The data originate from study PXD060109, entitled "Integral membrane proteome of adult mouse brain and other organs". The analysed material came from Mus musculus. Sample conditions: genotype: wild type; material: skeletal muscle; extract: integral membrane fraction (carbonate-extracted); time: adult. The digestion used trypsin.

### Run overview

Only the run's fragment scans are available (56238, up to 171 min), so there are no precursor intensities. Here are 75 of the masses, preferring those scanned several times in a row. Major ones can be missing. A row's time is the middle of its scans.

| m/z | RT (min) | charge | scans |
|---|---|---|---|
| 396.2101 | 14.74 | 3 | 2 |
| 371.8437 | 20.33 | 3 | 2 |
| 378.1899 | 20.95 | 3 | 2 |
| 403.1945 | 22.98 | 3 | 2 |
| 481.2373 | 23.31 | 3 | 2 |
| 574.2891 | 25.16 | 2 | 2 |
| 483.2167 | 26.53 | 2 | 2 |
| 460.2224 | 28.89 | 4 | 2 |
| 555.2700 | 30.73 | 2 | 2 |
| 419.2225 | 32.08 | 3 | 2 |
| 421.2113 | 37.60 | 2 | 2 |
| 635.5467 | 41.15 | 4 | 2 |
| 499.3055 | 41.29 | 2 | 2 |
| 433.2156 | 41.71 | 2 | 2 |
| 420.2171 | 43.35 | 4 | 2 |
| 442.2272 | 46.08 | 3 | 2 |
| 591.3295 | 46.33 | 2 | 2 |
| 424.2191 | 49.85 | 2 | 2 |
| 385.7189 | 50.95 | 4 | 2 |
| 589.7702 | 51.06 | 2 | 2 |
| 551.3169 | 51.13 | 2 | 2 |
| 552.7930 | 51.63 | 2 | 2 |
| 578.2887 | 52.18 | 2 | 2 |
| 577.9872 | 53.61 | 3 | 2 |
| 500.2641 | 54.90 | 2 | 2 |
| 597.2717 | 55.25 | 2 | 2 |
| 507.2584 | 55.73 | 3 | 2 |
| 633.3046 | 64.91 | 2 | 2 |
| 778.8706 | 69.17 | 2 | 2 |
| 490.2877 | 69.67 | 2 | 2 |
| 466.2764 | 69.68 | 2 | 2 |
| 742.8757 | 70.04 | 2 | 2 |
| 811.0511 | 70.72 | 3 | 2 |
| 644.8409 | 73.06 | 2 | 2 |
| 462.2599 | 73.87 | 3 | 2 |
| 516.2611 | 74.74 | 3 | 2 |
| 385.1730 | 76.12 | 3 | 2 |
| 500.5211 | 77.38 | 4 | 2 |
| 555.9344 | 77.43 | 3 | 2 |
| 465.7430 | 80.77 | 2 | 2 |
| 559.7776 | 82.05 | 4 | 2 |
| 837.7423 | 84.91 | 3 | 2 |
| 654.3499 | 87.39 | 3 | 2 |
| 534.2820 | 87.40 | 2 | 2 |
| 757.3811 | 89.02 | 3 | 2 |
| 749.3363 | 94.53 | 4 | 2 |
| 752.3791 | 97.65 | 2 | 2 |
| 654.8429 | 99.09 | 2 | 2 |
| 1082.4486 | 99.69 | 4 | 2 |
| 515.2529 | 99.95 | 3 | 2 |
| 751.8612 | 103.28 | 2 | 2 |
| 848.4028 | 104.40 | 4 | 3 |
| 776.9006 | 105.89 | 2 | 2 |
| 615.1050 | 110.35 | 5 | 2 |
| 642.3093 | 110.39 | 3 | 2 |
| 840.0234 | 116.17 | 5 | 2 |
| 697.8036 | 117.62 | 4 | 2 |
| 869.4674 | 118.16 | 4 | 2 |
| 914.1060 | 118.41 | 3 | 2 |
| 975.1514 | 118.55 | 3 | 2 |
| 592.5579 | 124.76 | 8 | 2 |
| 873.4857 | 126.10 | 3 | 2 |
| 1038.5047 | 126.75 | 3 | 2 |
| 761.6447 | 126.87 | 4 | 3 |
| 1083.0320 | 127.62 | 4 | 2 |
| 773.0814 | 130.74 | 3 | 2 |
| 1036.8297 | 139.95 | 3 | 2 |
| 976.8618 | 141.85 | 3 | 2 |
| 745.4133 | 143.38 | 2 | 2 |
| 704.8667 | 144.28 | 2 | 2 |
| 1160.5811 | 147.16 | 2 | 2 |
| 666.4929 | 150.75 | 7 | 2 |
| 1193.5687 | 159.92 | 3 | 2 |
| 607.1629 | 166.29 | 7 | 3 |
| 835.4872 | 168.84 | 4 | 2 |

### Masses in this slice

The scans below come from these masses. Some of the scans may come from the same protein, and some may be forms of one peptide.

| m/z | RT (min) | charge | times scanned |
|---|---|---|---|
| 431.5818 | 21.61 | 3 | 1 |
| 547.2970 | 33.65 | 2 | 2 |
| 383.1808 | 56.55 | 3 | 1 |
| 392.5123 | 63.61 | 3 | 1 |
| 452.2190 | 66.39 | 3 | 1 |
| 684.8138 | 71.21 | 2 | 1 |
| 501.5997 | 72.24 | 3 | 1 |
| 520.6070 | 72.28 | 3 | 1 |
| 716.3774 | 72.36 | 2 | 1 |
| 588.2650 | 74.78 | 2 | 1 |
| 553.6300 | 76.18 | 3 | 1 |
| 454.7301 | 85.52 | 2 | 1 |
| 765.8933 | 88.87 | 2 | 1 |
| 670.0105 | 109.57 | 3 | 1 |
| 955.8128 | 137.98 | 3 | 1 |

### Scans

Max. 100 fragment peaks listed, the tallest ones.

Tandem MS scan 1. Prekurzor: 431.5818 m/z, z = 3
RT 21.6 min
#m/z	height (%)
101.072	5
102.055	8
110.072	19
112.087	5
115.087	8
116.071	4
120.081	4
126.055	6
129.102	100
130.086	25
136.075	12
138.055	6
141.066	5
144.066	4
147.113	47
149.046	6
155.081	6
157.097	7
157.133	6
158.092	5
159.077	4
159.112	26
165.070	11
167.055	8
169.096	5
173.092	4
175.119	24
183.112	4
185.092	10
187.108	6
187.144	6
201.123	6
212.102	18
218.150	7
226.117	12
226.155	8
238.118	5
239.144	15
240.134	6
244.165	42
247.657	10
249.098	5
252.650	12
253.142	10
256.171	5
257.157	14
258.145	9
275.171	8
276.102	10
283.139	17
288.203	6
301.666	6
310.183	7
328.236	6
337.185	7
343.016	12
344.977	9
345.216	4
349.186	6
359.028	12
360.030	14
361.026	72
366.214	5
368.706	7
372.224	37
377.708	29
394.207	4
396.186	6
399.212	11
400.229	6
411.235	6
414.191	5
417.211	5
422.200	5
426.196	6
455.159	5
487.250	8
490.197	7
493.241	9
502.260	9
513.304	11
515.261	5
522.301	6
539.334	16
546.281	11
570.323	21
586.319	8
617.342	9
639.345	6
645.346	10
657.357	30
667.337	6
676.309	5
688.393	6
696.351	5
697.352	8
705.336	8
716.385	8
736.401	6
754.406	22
Call: KKPNAPSGPATPK (high)
From: Caveolae-associated protein 1 (Cavin1, Q3U4N4)
Ions assigned: 129.102 b2++, 130.086 y1-NH3, 147.113 y1, 226.117 internal-GPA, 226.155 y2-H2O, 244.165 y2, 257.157 y5++, 283.139 internal-PNA, 310.183 b6-NH3++, 345.216 y3, 368.706 y8-H2O++, 377.708 y8++, 411.235 internal-KPNA, 513.304 y5, 522.301 b5-NH3, 539.334 b5, 570.323 y6, 639.345 y7-H2O, 657.357 y7, 736.401 y8-H2O, 754.406 y8

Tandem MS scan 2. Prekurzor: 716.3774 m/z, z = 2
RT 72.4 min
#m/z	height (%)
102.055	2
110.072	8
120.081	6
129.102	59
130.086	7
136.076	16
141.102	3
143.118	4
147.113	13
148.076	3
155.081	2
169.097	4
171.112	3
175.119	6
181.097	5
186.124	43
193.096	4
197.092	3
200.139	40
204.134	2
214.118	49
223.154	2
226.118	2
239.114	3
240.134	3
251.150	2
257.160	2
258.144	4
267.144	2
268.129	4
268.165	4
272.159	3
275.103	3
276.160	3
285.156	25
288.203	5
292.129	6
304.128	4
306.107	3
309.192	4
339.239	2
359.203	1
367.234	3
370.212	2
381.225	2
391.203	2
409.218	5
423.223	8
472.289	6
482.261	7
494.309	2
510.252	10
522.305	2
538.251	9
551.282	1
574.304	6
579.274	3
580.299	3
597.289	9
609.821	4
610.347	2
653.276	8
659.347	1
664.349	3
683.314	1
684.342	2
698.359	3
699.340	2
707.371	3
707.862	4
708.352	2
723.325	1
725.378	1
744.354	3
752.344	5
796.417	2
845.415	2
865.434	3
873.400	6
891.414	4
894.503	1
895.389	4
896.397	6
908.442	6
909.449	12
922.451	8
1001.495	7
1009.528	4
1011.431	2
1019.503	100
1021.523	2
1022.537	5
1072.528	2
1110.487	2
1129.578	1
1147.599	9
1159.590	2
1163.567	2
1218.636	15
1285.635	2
Call: NVAKPGLVDDFEK (high)
From: ATP synthase peripheral stalk subunit d, mitochondrial (Atp5pd, Q9DCX2)
Ions assigned: 102.055 imm E, 120.081 imm F, 129.102 y1-H2O, 130.086 y1-NH3, 143.118 internal-VA-CO, 147.113 y1, 155.081 internal-PG, 171.112 internal-VA, 186.124 a2, 197.092 b2-NH3, 200.139 internal-AK, 214.118 b2, 257.160 a3, 258.144 y2-H2O, 267.144 b3-H2O, 268.129 b3-NH3, 268.165 internal-PGL, 285.156 b3, 367.234 internal-PGLV, 423.223 y3, 482.261 internal-PGLVD, 510.252 y9++, 538.251 y4, 574.304 y10++, 597.289 internal-PGLVDD, 609.821 y11++, 653.276 y5, 707.371 p-H2O++, 707.862 p-NH3++, 752.344 y6, 865.434 y7, 894.503 b9, 922.451 y8, 1001.495 y9-H2O, 1009.528 b10, 1019.503 y9, 1129.578 y10-H2O, 1147.599 y10, 1218.636 y11, 1285.635 b12

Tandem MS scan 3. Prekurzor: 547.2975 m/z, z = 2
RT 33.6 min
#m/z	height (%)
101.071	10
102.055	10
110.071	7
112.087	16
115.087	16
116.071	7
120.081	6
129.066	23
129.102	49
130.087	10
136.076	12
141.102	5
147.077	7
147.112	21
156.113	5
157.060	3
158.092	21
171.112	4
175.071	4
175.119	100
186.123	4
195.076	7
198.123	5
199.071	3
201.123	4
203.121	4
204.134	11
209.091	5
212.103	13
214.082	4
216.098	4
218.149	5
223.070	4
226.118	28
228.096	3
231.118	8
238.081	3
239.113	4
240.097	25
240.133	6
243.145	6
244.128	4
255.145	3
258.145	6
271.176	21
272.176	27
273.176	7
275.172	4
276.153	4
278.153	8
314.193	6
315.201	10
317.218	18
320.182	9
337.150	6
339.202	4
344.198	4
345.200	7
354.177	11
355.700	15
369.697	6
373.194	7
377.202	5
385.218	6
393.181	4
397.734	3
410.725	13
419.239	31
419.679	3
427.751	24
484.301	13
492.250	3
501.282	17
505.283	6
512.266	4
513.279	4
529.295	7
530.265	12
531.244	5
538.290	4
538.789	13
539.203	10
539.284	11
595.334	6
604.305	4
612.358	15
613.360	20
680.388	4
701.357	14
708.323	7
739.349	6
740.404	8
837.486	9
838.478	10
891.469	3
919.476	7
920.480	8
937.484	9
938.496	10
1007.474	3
Call: none found

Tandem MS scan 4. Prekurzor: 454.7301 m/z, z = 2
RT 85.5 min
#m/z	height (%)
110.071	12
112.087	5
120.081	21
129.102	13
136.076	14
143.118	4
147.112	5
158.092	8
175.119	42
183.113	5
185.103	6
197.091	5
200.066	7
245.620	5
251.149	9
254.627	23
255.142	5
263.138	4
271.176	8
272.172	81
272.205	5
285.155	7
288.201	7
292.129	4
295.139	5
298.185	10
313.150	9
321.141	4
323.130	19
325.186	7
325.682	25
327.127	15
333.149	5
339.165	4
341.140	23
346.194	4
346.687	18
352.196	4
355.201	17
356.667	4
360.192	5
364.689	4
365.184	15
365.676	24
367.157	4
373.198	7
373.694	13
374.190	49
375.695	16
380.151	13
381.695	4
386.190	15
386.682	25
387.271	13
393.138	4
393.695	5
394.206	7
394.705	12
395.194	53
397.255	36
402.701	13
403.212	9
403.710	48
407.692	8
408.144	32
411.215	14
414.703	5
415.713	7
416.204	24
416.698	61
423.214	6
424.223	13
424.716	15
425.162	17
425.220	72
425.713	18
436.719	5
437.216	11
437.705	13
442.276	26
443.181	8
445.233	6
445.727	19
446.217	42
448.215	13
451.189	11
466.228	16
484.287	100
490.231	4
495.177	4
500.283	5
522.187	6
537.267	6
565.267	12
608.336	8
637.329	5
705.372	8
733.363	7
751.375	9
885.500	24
Call: unassigned

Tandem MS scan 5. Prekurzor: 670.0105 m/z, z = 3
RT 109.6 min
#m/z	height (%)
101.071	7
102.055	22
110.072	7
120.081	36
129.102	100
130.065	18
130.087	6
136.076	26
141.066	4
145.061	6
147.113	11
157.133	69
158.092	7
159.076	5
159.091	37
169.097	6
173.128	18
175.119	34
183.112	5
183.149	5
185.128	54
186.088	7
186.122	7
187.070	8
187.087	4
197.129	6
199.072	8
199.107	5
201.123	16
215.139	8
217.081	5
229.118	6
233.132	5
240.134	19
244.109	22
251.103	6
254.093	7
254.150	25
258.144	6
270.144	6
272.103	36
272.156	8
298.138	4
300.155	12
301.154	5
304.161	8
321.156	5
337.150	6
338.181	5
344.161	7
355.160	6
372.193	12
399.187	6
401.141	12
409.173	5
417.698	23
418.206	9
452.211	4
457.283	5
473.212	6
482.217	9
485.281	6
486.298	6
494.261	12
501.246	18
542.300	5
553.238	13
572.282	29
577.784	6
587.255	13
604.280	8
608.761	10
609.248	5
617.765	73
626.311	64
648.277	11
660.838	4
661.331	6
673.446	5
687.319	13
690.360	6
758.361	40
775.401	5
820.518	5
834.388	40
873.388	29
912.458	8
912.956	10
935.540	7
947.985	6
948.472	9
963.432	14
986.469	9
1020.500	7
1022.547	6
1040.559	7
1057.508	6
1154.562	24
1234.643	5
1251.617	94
Call: LASLS[Formyl]EKPPAIDWAYYR (medium); else LAS[Formyl]LSEKPPAIDWAYYR (very low)
Same sequence; the site is what is uncertain.
From: ATP synthase peripheral stalk subunit d, mitochondrial (Atp5pd, Q9DCX2), if the peptide is right
Ions assigned (best match): 102.055 imm E, 136.076 imm Y, 141.066 internal-AS-H2O, 157.133 a2, 158.092 y1-NH3, 159.076 internal-AS, 159.091 imm W, 169.097 internal-PA, 173.128 internal-SL-CO, 175.119 y1, 183.112 internal-SL-H2O, 185.128 b2, 201.123 internal-SL, 229.118 internal-LS[Formyl], 240.134 internal-EK-H2O, 254.150 b3-H2O, 258.144 internal-EK, 300.155 internal-AID, 321.156 y2-NH3, 338.181 y2, 494.261 internal-PPAID, 501.246 y3, 572.282 y4, 577.784 y9++, 626.311 y10++, 690.360 y11++, 758.361 y5, 873.388 y6, 912.458 y15++, 912.956 y15++ isotope, 986.469 y7, 1022.547 b10, 1057.508 y8, 1154.562 y9, 1251.617 y10

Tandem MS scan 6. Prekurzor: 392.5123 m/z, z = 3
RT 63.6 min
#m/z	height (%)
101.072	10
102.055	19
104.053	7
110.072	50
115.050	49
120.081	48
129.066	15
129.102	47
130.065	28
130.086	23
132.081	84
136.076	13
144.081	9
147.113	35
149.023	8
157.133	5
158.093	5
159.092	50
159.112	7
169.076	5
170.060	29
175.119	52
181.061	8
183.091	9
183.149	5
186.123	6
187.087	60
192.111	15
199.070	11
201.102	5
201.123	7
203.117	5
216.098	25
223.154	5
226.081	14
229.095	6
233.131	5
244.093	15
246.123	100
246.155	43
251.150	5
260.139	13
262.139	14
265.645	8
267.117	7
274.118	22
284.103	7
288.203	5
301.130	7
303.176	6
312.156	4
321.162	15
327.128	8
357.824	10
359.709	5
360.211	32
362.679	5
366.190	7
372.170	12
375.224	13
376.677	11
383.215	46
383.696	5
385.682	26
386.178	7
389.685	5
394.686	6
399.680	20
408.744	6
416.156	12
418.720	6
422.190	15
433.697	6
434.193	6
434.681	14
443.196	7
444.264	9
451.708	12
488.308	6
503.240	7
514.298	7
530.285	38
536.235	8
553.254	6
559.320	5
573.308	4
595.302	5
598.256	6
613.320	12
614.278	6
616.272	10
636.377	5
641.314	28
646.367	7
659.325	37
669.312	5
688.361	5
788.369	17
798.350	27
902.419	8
Call: SWNET[Formyl]FHAR (fairly high)
From: ATP synthase peripheral stalk subunit d, mitochondrial (Atp5pd, Q9DCX2)
Ions assigned: 102.055 imm E, 110.072 imm H, 120.081 imm F, 158.093 y1-NH3, 159.092 imm W, 175.119 y1, 192.111 y3++, 216.098 internal-NE-CO, 226.081 internal-NE-H2O, 244.093 internal-NE, 246.123 a2, 246.155 y2, 265.645 y4++, 274.118 b2, 301.130 internal-WN, 321.162 y5-H2O++, 366.190 y3-NH3, 383.215 y3, 385.682 y6-H2O++, 386.178 y6-NH3++, 394.686 y6++, 443.196 y7-NH3++, 451.708 y7++, 530.285 y4, 536.235 y8-NH3++, 641.314 y5-H2O, 659.325 y5, 788.369 y6, 902.419 y7

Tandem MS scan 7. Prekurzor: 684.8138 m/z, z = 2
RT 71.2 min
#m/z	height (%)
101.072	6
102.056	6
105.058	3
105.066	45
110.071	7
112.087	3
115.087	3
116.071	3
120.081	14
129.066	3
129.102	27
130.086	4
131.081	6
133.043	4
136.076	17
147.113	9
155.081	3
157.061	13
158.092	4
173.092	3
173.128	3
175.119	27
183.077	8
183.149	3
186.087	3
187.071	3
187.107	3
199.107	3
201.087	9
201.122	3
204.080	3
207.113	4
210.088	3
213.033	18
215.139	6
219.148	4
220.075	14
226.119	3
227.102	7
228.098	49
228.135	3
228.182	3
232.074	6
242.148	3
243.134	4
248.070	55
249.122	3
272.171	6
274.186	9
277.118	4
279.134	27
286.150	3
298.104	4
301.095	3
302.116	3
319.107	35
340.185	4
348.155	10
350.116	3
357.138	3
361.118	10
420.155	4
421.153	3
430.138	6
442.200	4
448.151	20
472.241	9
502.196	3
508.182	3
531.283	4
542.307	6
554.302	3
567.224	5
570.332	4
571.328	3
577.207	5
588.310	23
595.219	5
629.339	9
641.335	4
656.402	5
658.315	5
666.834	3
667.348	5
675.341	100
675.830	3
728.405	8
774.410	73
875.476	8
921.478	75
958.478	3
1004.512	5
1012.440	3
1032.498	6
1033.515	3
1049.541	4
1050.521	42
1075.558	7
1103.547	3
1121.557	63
Call: SC[Carbamidomethyl]AEFVSGS[Formyl]QLR (fairly high)
From: ATP synthase peripheral stalk subunit d, mitochondrial (Atp5pd, Q9DCX2)
Ions assigned: 101.072 imm Q, 102.056 imm E, 112.087 imm R-NH3, 120.081 imm F, 133.043 imm C(cam), 158.092 y1-NH3, 173.092 internal-AE-CO, 175.119 y1, 183.077 internal-AE-H2O, 187.107 internal-VS, 201.087 internal-AE, 204.080 internal-C[Carbamidomethyl]A-CO, 220.075 a2, 232.074 internal-C[Carbamidomethyl]A, 242.148 internal-QL, 248.070 b2, 249.122 internal-EF-CO, 277.118 internal-EF, 301.095 b3-H2O, 319.107 b3, 348.155 internal-AEF, 361.118 internal-C[Carbamidomethyl]AE, 420.155 a4, 430.138 b4-H2O, 448.151 b4, 508.182 internal-C[Carbamidomethyl]AEF, 531.283 y4, 567.224 a5, 577.207 b5-H2O, 588.310 y5, 595.219 b5, 658.315 y6-NH3, 675.341 y6, 774.410 y7, 921.478 y8, 1050.521 y9, 1103.547 y10-H2O, 1121.557 y10

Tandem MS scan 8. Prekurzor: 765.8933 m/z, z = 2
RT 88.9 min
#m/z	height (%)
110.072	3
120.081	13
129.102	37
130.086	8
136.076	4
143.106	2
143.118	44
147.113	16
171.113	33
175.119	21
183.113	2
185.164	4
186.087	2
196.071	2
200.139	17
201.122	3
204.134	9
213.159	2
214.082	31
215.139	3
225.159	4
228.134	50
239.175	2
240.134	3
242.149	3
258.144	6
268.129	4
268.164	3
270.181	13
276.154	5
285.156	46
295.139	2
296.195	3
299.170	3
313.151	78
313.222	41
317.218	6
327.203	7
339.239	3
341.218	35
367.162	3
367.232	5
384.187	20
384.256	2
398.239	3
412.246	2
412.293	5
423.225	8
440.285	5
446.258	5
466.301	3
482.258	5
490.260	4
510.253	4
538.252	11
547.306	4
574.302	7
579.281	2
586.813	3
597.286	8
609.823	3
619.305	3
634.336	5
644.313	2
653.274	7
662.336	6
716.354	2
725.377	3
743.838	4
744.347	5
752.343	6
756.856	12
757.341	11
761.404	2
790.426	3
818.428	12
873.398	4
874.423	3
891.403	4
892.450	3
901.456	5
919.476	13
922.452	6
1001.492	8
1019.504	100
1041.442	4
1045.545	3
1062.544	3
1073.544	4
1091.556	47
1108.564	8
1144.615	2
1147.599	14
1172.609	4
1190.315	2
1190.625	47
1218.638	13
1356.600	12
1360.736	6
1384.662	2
Against scan 2, this peptide measures about 99.03 Da heavier. Shared peaks include that scan's y6, y8, y9, y9++, y10, y10++, y11 and y11++. Shifted by that mass: scan 2's b2 to 313.151 (b3 here), b3 to 384.187 (b4 here), b10 to 1108.564 (b11 here), b12 to 1384.662 (b13 here).
Call: [Formyl]-ANVAKPGLVDDFEK (fairly high)
From: ATP synthase peripheral stalk subunit d, mitochondrial (Atp5pd, Q9DCX2)
Ions assigned: 120.081 imm F, 129.102 y1-H2O, 130.086 y1-NH3, 143.118 internal-VA-CO, 147.113 y1, 171.113 internal-VA, 185.164 internal-LV-CO, 186.087 a2, 196.071 b2-H2O, 200.139 internal-AK, 213.159 internal-LV, 214.082 b2, 258.144 y2-H2O, 268.164 internal-PGL, 270.181 internal-GLV, 276.154 y2, 285.156 a3, 295.139 b3-H2O, 313.151 b3, 367.162 b4-NH3, 367.232 internal-PGLV, 384.187 b4, 423.225 y3, 482.258 internal-PGLVD, 510.253 y9++, 538.252 y4, 574.302 y10++, 597.286 internal-PGLVDD, 609.823 y11++, 619.305 b12-H2O++, 653.274 y5, 752.343 y6, 922.452 y8, 1001.492 y9-H2O, 1019.504 y9, 1108.564 b11, 1147.599 y10, 1218.638 y11, 1384.662 b13

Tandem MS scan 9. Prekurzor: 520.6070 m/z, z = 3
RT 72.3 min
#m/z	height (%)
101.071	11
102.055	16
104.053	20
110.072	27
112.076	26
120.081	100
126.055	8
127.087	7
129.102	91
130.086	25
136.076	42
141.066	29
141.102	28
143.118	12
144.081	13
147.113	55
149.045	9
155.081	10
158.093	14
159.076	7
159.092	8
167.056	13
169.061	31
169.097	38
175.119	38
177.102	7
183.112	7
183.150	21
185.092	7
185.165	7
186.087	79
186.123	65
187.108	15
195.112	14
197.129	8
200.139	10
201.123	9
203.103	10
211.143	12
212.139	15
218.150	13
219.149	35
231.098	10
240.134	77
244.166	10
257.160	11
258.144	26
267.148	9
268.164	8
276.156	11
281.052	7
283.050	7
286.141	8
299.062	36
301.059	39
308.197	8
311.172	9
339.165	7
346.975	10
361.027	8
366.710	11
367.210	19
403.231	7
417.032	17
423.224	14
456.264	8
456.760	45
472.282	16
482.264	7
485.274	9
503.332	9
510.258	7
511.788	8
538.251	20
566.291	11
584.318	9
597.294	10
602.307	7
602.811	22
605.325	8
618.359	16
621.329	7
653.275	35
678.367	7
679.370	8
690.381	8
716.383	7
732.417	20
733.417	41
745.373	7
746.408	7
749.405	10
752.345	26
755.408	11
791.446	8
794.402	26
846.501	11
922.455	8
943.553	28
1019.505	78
Compared with scan 8, this peptide measures about 29.03 Da heavier. Recurring here: scan 8's y2, y3, y4, y5, y6, y8, y9 and y9++.
Call: ANVAK[Carbamidomethyl]PGLVDDFEK (fairly high)
From: ATP synthase peripheral stalk subunit d, mitochondrial (Atp5pd, Q9DCX2)
Ions assigned: 102.055 imm E, 120.081 imm F, 129.102 y1-H2O, 130.086 y1-NH3, 147.113 y1, 158.093 a2, 169.061 b2-NH3, 186.087 b2, 257.160 a3, 258.144 y2-H2O, 267.148 b3-H2O, 268.164 internal-PGL, 276.156 y2, 311.172 b6-NH3++, 339.165 b4-NH3, 423.224 y3, 482.264 internal-PGLVD, 510.258 y9++, 511.788 b10++, 538.251 y4, 602.811 y10++, 621.329 b6-NH3, 653.275 y5, 752.345 y6, 791.446 b8-NH3, 922.455 y8, 1019.505 y9

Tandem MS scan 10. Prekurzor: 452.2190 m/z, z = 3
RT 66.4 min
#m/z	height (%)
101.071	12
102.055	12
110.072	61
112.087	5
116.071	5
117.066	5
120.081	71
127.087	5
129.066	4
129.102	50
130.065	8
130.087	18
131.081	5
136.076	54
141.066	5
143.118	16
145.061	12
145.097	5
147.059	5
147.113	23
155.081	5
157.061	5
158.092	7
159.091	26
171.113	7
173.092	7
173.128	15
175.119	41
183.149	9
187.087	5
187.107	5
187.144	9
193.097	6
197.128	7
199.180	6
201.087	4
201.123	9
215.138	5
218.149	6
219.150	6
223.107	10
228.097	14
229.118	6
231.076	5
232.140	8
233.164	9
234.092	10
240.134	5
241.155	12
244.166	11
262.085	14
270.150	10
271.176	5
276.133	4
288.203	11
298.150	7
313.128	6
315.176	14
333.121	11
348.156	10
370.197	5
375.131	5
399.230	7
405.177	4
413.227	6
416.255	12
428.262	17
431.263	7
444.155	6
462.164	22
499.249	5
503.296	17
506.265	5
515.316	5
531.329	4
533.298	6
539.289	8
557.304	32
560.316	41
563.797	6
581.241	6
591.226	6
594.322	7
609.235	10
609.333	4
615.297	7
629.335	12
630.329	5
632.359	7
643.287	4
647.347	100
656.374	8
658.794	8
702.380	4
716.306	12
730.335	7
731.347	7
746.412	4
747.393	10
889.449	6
Call: SC[Propionamide]AEFVSGSQLR (medium)
From: ATP synthase peripheral stalk subunit d, mitochondrial (Atp5pd, Q9DCX2), if the peptide is right
Ions assigned: 101.071 imm Q, 102.055 imm E, 112.087 imm R-NH3, 120.081 imm F, 158.092 y1-NH3, 175.119 y1, 234.092 a2, 262.085 b2, 271.176 y2-NH3, 288.203 y2, 315.176 y6-H2O++, 333.121 b3, 348.156 internal-AEF, 375.131 internal-C[Propionamide]AE, 399.230 y3-NH3, 416.255 y3, 444.155 b4-H2O, 462.164 b4, 503.296 y4, 560.316 y5, 581.241 a5, 591.226 b5-H2O, 609.235 b5, 629.335 y6-H2O, 647.347 y6, 746.412 y7

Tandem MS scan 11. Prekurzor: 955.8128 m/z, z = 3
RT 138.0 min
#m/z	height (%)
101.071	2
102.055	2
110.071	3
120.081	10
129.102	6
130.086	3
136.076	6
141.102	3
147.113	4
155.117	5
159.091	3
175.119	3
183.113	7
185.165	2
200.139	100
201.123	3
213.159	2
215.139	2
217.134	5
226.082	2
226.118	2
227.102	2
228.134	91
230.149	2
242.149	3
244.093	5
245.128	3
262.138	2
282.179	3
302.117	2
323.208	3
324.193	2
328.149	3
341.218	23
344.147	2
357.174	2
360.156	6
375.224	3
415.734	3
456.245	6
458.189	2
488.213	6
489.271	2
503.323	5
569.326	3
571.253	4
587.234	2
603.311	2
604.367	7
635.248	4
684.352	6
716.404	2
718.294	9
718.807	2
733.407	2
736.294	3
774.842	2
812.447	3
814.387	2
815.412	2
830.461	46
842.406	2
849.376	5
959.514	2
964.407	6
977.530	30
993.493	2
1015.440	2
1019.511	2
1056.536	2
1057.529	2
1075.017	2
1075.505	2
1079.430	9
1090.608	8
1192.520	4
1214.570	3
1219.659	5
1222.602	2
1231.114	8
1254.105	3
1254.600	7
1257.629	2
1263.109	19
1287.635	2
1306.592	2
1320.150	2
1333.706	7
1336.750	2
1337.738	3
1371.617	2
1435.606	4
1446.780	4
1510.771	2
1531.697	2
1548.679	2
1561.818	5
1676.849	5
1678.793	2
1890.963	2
Call: NIIPFDQM[Oxidation]TIDDLNEIFPETKLDK (high)
From: ATP synthase peripheral stalk subunit d, mitochondrial (Atp5pd, Q9DCX2)
Ions assigned: 101.071 imm Q, 102.055 imm E, 120.081 imm F, 129.102 y1-H2O, 130.086 y1-NH3, 147.113 y1, 200.139 a2, 215.139 internal-TI, 217.134 internal-PF-CO, 227.102 internal-PE, 228.134 b2, 230.149 internal-TK, 244.093 internal-DQ, 245.128 internal-PF, 262.138 y2, 323.208 b3-H2O, 324.193 b3-NH3, 328.149 internal-PET, 341.218 b3, 344.147 internal-IDD, 357.174 internal-LNE, 360.156 internal-PFD, 375.224 y3, 415.734 y7++, 456.245 internal-PETK, 458.189 internal-DDLN, 488.213 internal-PFDQ, 489.271 y8++, 503.323 y4, 569.326 internal-PETKL, 604.367 y5, 635.248 internal-PFDQM[Oxidation], 684.352 internal-PETKLD, 733.407 y6, 736.294 internal-PFDQM[Oxidation]T, 812.447 y7-H2O, 830.461 y7, 842.406 y21+++, 959.514 y8-H2O, 977.530 y8, 1019.511 y17++, 1075.017 y18-NH3++, 1090.608 y9, 1214.570 y20++, 1219.659 y10, 1231.114 y21-CH4SO++, 1254.105 y21-H2O++, 1254.600 y21-NH3++, 1263.109 y21++, 1333.706 y11, 1446.780 y12, 1561.818 y13, 1676.849 y14, 1890.963 y16

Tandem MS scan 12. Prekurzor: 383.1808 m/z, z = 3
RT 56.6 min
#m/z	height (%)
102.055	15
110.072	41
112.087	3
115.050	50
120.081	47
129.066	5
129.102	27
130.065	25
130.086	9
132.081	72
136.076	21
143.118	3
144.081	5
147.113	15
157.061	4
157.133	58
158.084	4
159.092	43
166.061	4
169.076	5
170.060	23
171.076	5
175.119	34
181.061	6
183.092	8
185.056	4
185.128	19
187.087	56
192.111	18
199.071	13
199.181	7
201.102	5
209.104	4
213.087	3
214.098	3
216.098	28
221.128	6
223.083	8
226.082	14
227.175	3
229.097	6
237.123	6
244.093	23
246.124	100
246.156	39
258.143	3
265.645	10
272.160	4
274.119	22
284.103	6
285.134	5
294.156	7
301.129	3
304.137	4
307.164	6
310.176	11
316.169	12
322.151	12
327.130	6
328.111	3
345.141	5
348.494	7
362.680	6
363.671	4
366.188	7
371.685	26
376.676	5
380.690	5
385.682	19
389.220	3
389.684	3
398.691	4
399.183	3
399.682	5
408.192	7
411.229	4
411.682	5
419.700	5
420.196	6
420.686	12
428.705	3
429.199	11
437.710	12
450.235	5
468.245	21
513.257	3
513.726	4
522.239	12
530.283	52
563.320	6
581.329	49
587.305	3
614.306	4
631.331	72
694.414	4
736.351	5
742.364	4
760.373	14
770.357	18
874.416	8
Against scan 6, the neutral mass is about 27.99 Da lighter. Shared peaks include scan 6's b2, y1, y2, y3++, y4 and y4++. Shifted by that mass, divided by the ion's charge: that scan's y5 to 631.331, y6 to 760.373, y6++ to 380.690, y7 to 874.416, y7++ to 437.710.
Call: SWNETFHAR (high)
From: ATP synthase peripheral stalk subunit d, mitochondrial (Atp5pd, Q9DCX2)
Ions assigned: 102.055 imm E, 110.072 imm H, 112.087 imm R-NH3, 120.081 imm F, 159.092 imm W, 175.119 y1, 192.111 y3++, 209.104 internal-HA, 216.098 internal-NE-CO, 226.082 internal-NE-H2O, 244.093 internal-NE, 246.124 a2, 246.156 y2, 265.645 y4++, 274.119 b2, 285.134 internal-FH, 301.129 internal-WN, 307.164 y5-H2O++, 316.169 y5++, 327.130 internal-NET-H2O, 345.141 internal-NET, 366.188 y3-NH3, 371.685 y6-H2O++, 380.690 y6++, 428.705 y7-H2O++, 429.199 y7-NH3++, 437.710 y7++, 513.257 y4-NH3, 522.239 y8-NH3++, 530.283 y4, 614.306 y5-NH3, 631.331 y5, 742.364 y6-H2O, 760.373 y6, 874.416 y7

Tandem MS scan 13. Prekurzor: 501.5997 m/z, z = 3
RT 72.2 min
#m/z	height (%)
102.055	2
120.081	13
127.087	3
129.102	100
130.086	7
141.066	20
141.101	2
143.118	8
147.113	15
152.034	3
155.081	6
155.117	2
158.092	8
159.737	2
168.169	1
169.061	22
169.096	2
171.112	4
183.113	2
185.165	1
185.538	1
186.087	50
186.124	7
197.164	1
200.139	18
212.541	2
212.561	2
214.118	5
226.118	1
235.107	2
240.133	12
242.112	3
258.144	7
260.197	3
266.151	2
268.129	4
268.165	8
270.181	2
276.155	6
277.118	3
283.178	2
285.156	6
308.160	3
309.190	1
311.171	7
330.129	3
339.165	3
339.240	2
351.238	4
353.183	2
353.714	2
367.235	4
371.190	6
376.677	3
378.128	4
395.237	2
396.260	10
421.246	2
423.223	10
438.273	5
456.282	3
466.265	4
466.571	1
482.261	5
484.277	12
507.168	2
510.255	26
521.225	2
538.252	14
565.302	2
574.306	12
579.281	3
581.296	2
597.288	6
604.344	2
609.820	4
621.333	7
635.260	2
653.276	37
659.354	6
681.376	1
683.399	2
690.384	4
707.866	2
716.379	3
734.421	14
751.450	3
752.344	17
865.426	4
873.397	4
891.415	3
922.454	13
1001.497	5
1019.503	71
Relative to scan 9, this peptide measures about 57.02 Da lighter. The peaks in common include scan 9's y2, y3, y4, y5, y6, y8, y9 and y9++. Moved by the same mass, divided by the ion's charge: that scan's y10++ to 574.306.
Call: ANVAKPGLVDDFEK (high)
From: ATP synthase peripheral stalk subunit d, mitochondrial (Atp5pd, Q9DCX2)
Ions assigned: 102.055 imm E, 120.081 imm F, 127.087 internal-PG-CO, 129.102 y1-H2O, 130.086 y1-NH3, 143.118 internal-VA-CO, 147.113 y1, 155.081 internal-PG, 158.092 a2, 169.061 b2-NH3, 171.112 internal-VA, 186.087 b2, 186.124 internal-NV-CO, 200.139 internal-AK, 214.118 internal-NV, 258.144 y2-H2O, 268.129 b3-NH3, 268.165 internal-PGL, 270.181 internal-GLV, 276.155 y2, 277.118 internal-FE, 283.178 internal-KPG, 285.156 b3, 311.171 b7-NH3++, 330.129 internal-VDD, 339.165 b4-NH3, 367.235 internal-PGLV, 376.677 y6++, 378.128 internal-DDF, 396.260 internal-VAKP, 423.223 y3, 482.261 internal-PGLVD, 507.168 internal-DDFE, 510.255 y9++, 521.225 y4-NH3, 538.252 y4, 565.302 y10-H2O++, 574.306 y10++, 597.288 internal-PGLVDD, 609.820 y11++, 621.333 b7-NH3, 635.260 y5-H2O, 653.276 y5, 659.354 y12++, 707.866 y13-NH3++, 716.379 y13++, 734.421 b8-NH3, 751.450 b8, 752.344 y6, 865.426 y7, 922.454 y8, 1001.497 y9-H2O, 1019.503 y9

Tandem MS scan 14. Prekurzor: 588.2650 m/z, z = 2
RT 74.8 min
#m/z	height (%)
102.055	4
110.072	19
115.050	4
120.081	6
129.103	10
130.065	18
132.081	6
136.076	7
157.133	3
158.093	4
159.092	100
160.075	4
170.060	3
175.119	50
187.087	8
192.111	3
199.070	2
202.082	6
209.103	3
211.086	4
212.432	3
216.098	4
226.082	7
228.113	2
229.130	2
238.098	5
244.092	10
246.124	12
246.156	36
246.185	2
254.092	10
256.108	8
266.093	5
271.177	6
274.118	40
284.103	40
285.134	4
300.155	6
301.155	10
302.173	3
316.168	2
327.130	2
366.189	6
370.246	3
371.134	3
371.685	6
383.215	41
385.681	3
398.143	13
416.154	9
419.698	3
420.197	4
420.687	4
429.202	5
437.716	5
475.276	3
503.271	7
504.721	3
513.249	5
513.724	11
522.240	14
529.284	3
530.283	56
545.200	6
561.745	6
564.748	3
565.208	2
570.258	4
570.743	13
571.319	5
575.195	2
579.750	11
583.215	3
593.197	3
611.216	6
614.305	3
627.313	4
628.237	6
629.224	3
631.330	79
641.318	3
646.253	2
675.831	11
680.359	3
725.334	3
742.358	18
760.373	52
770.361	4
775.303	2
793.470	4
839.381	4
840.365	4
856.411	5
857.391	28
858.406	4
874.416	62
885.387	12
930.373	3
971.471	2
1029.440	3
The same neutral mass as scan 6, at another charge, but 11 min later. A modification may sit on another residue here, which would move the fragments between the two sites. Recurring here: scan 6's y1, y2, y3 and y4.
Call: [Formyl]-SWNETFHAR (fairly high)
From: ATP synthase peripheral stalk subunit d, mitochondrial (Atp5pd, Q9DCX2)
Ions assigned: 102.055 imm E, 110.072 imm H, 120.081 imm F, 158.093 y1-NH3, 159.092 imm W, 175.119 y1, 209.103 internal-HA, 216.098 internal-NE-CO, 226.082 internal-NE-H2O, 229.130 y2-NH3, 244.092 internal-NE, 246.156 y2, 274.118 a2, 284.103 b2-H2O, 285.134 internal-FH, 316.168 y5++, 366.189 y3-NH3, 371.685 y6-H2O++, 383.215 y3, 398.143 b3-H2O, 416.154 b3, 429.202 y7-NH3++, 437.716 y7++, 522.240 y8-NH3++, 530.283 y4, 545.200 b4, 579.750 p-NH3++, 614.305 y5-NH3, 628.237 b5-H2O, 629.224 b5-NH3, 631.330 y5, 646.253 b5, 742.358 y6-H2O, 760.373 y6, 775.303 b6-H2O, 856.411 y7-H2O, 857.391 y7-NH3, 874.416 y7, 930.373 b7

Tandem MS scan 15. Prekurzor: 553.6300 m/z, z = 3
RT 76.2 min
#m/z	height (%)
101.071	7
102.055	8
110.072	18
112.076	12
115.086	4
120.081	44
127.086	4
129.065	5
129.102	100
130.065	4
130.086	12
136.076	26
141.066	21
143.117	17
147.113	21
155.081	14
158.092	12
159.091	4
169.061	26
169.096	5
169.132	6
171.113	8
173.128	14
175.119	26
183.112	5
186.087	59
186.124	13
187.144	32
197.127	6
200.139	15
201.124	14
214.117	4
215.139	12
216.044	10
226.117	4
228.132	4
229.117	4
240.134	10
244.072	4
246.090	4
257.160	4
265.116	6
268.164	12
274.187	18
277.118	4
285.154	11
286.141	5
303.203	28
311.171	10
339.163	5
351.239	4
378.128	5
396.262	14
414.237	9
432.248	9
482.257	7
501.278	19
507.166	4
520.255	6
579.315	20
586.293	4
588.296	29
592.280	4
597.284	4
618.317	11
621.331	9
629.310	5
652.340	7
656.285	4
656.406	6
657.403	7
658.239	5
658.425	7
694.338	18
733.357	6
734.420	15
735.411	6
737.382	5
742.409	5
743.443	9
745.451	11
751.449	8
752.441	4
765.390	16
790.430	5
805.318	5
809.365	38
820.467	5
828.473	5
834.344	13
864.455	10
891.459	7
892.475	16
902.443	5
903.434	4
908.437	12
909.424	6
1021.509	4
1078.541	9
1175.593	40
Relative to scan 9, the neutral mass is about 99.07 Da heavier. The peaks in common include scan 9's b2 and y1. Shifted by that mass, divided by the ion's charge: scan 9's y8 to 1021.509, y10++ to 652.340 (y11++ here).
Call: ANVAKPGLVDDFEK[Formyl]K (fairly high)
From: ATP synthase peripheral stalk subunit d, mitochondrial (Atp5pd, Q9DCX2)
Ions assigned: 102.055 imm E, 120.081 imm F, 129.102 y1-H2O, 130.086 y1-NH3, 147.113 y1, 158.092 a2, 169.061 b2-NH3, 186.087 b2, 257.160 a3, 268.164 internal-PGL, 285.154 b3, 303.203 y2, 311.171 b7-NH3++, 339.163 b4-NH3, 378.128 internal-DDF, 396.262 internal-VAKP, 414.237 y3-H2O, 432.248 y3, 482.257 internal-PGLVD, 579.315 y4, 588.296 y10++, 597.284 internal-PGLVDD, 621.331 b7-NH3, 652.340 y11++, 694.338 y5, 734.420 b8-NH3, 751.449 b8, 809.365 y6, 908.437 y7, 1021.509 y8, 1078.541 y9, 1175.593 y10

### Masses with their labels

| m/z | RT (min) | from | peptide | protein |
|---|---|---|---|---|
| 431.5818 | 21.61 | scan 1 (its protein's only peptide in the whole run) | KKPNAPSGPATPK | Cavin1 (rests on one peptide) |
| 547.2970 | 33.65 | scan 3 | unknown | - |
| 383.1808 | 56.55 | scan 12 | SWNETFHAR | Atp5pd |
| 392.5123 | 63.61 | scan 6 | SWNET[Formyl]FHAR | Atp5pd |
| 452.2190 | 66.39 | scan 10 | SC[Propionamide]AEFVSGSQLR (uncertain) | Atp5pd, if the peptide is right |
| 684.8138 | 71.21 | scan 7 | SC[Carbamidomethyl]AEFVSGS[Formyl]QLR | Atp5pd |
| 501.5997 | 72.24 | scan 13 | ANVAKPGLVDDFEK | Atp5pd |
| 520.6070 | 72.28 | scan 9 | ANVAK[Carbamidomethyl]PGLVDDFEK | Atp5pd |
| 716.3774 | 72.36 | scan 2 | NVAKPGLVDDFEK | Atp5pd |
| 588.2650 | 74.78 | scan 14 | [Formyl]-SWNETFHAR | Atp5pd |
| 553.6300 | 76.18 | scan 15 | ANVAKPGLVDDFEK[Formyl]K | Atp5pd |
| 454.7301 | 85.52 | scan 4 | unknown | - |
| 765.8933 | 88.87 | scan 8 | [Formyl]-ANVAKPGLVDDFEK | Atp5pd |
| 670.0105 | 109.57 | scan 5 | LASLS[Formyl]EKPPAIDWAYYR (uncertain) | Atp5pd, if the peptide is right |
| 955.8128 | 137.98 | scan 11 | NIIPFDQM[Oxidation]TIDDLNEIFPETKLDK | Atp5pd |

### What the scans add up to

- Scans 2, 6, 7, 8, 9, 11, 12, 13, 14 and 15: 6 peptides of ATP synthase peripheral stalk subunit d, mitochondrial (Atp5pd, Q9DCX2). These scans cover residues 33-41, 59-73, 100-111 and 124-147 of its 161 residues. Scans 5 and 10 may belong here too.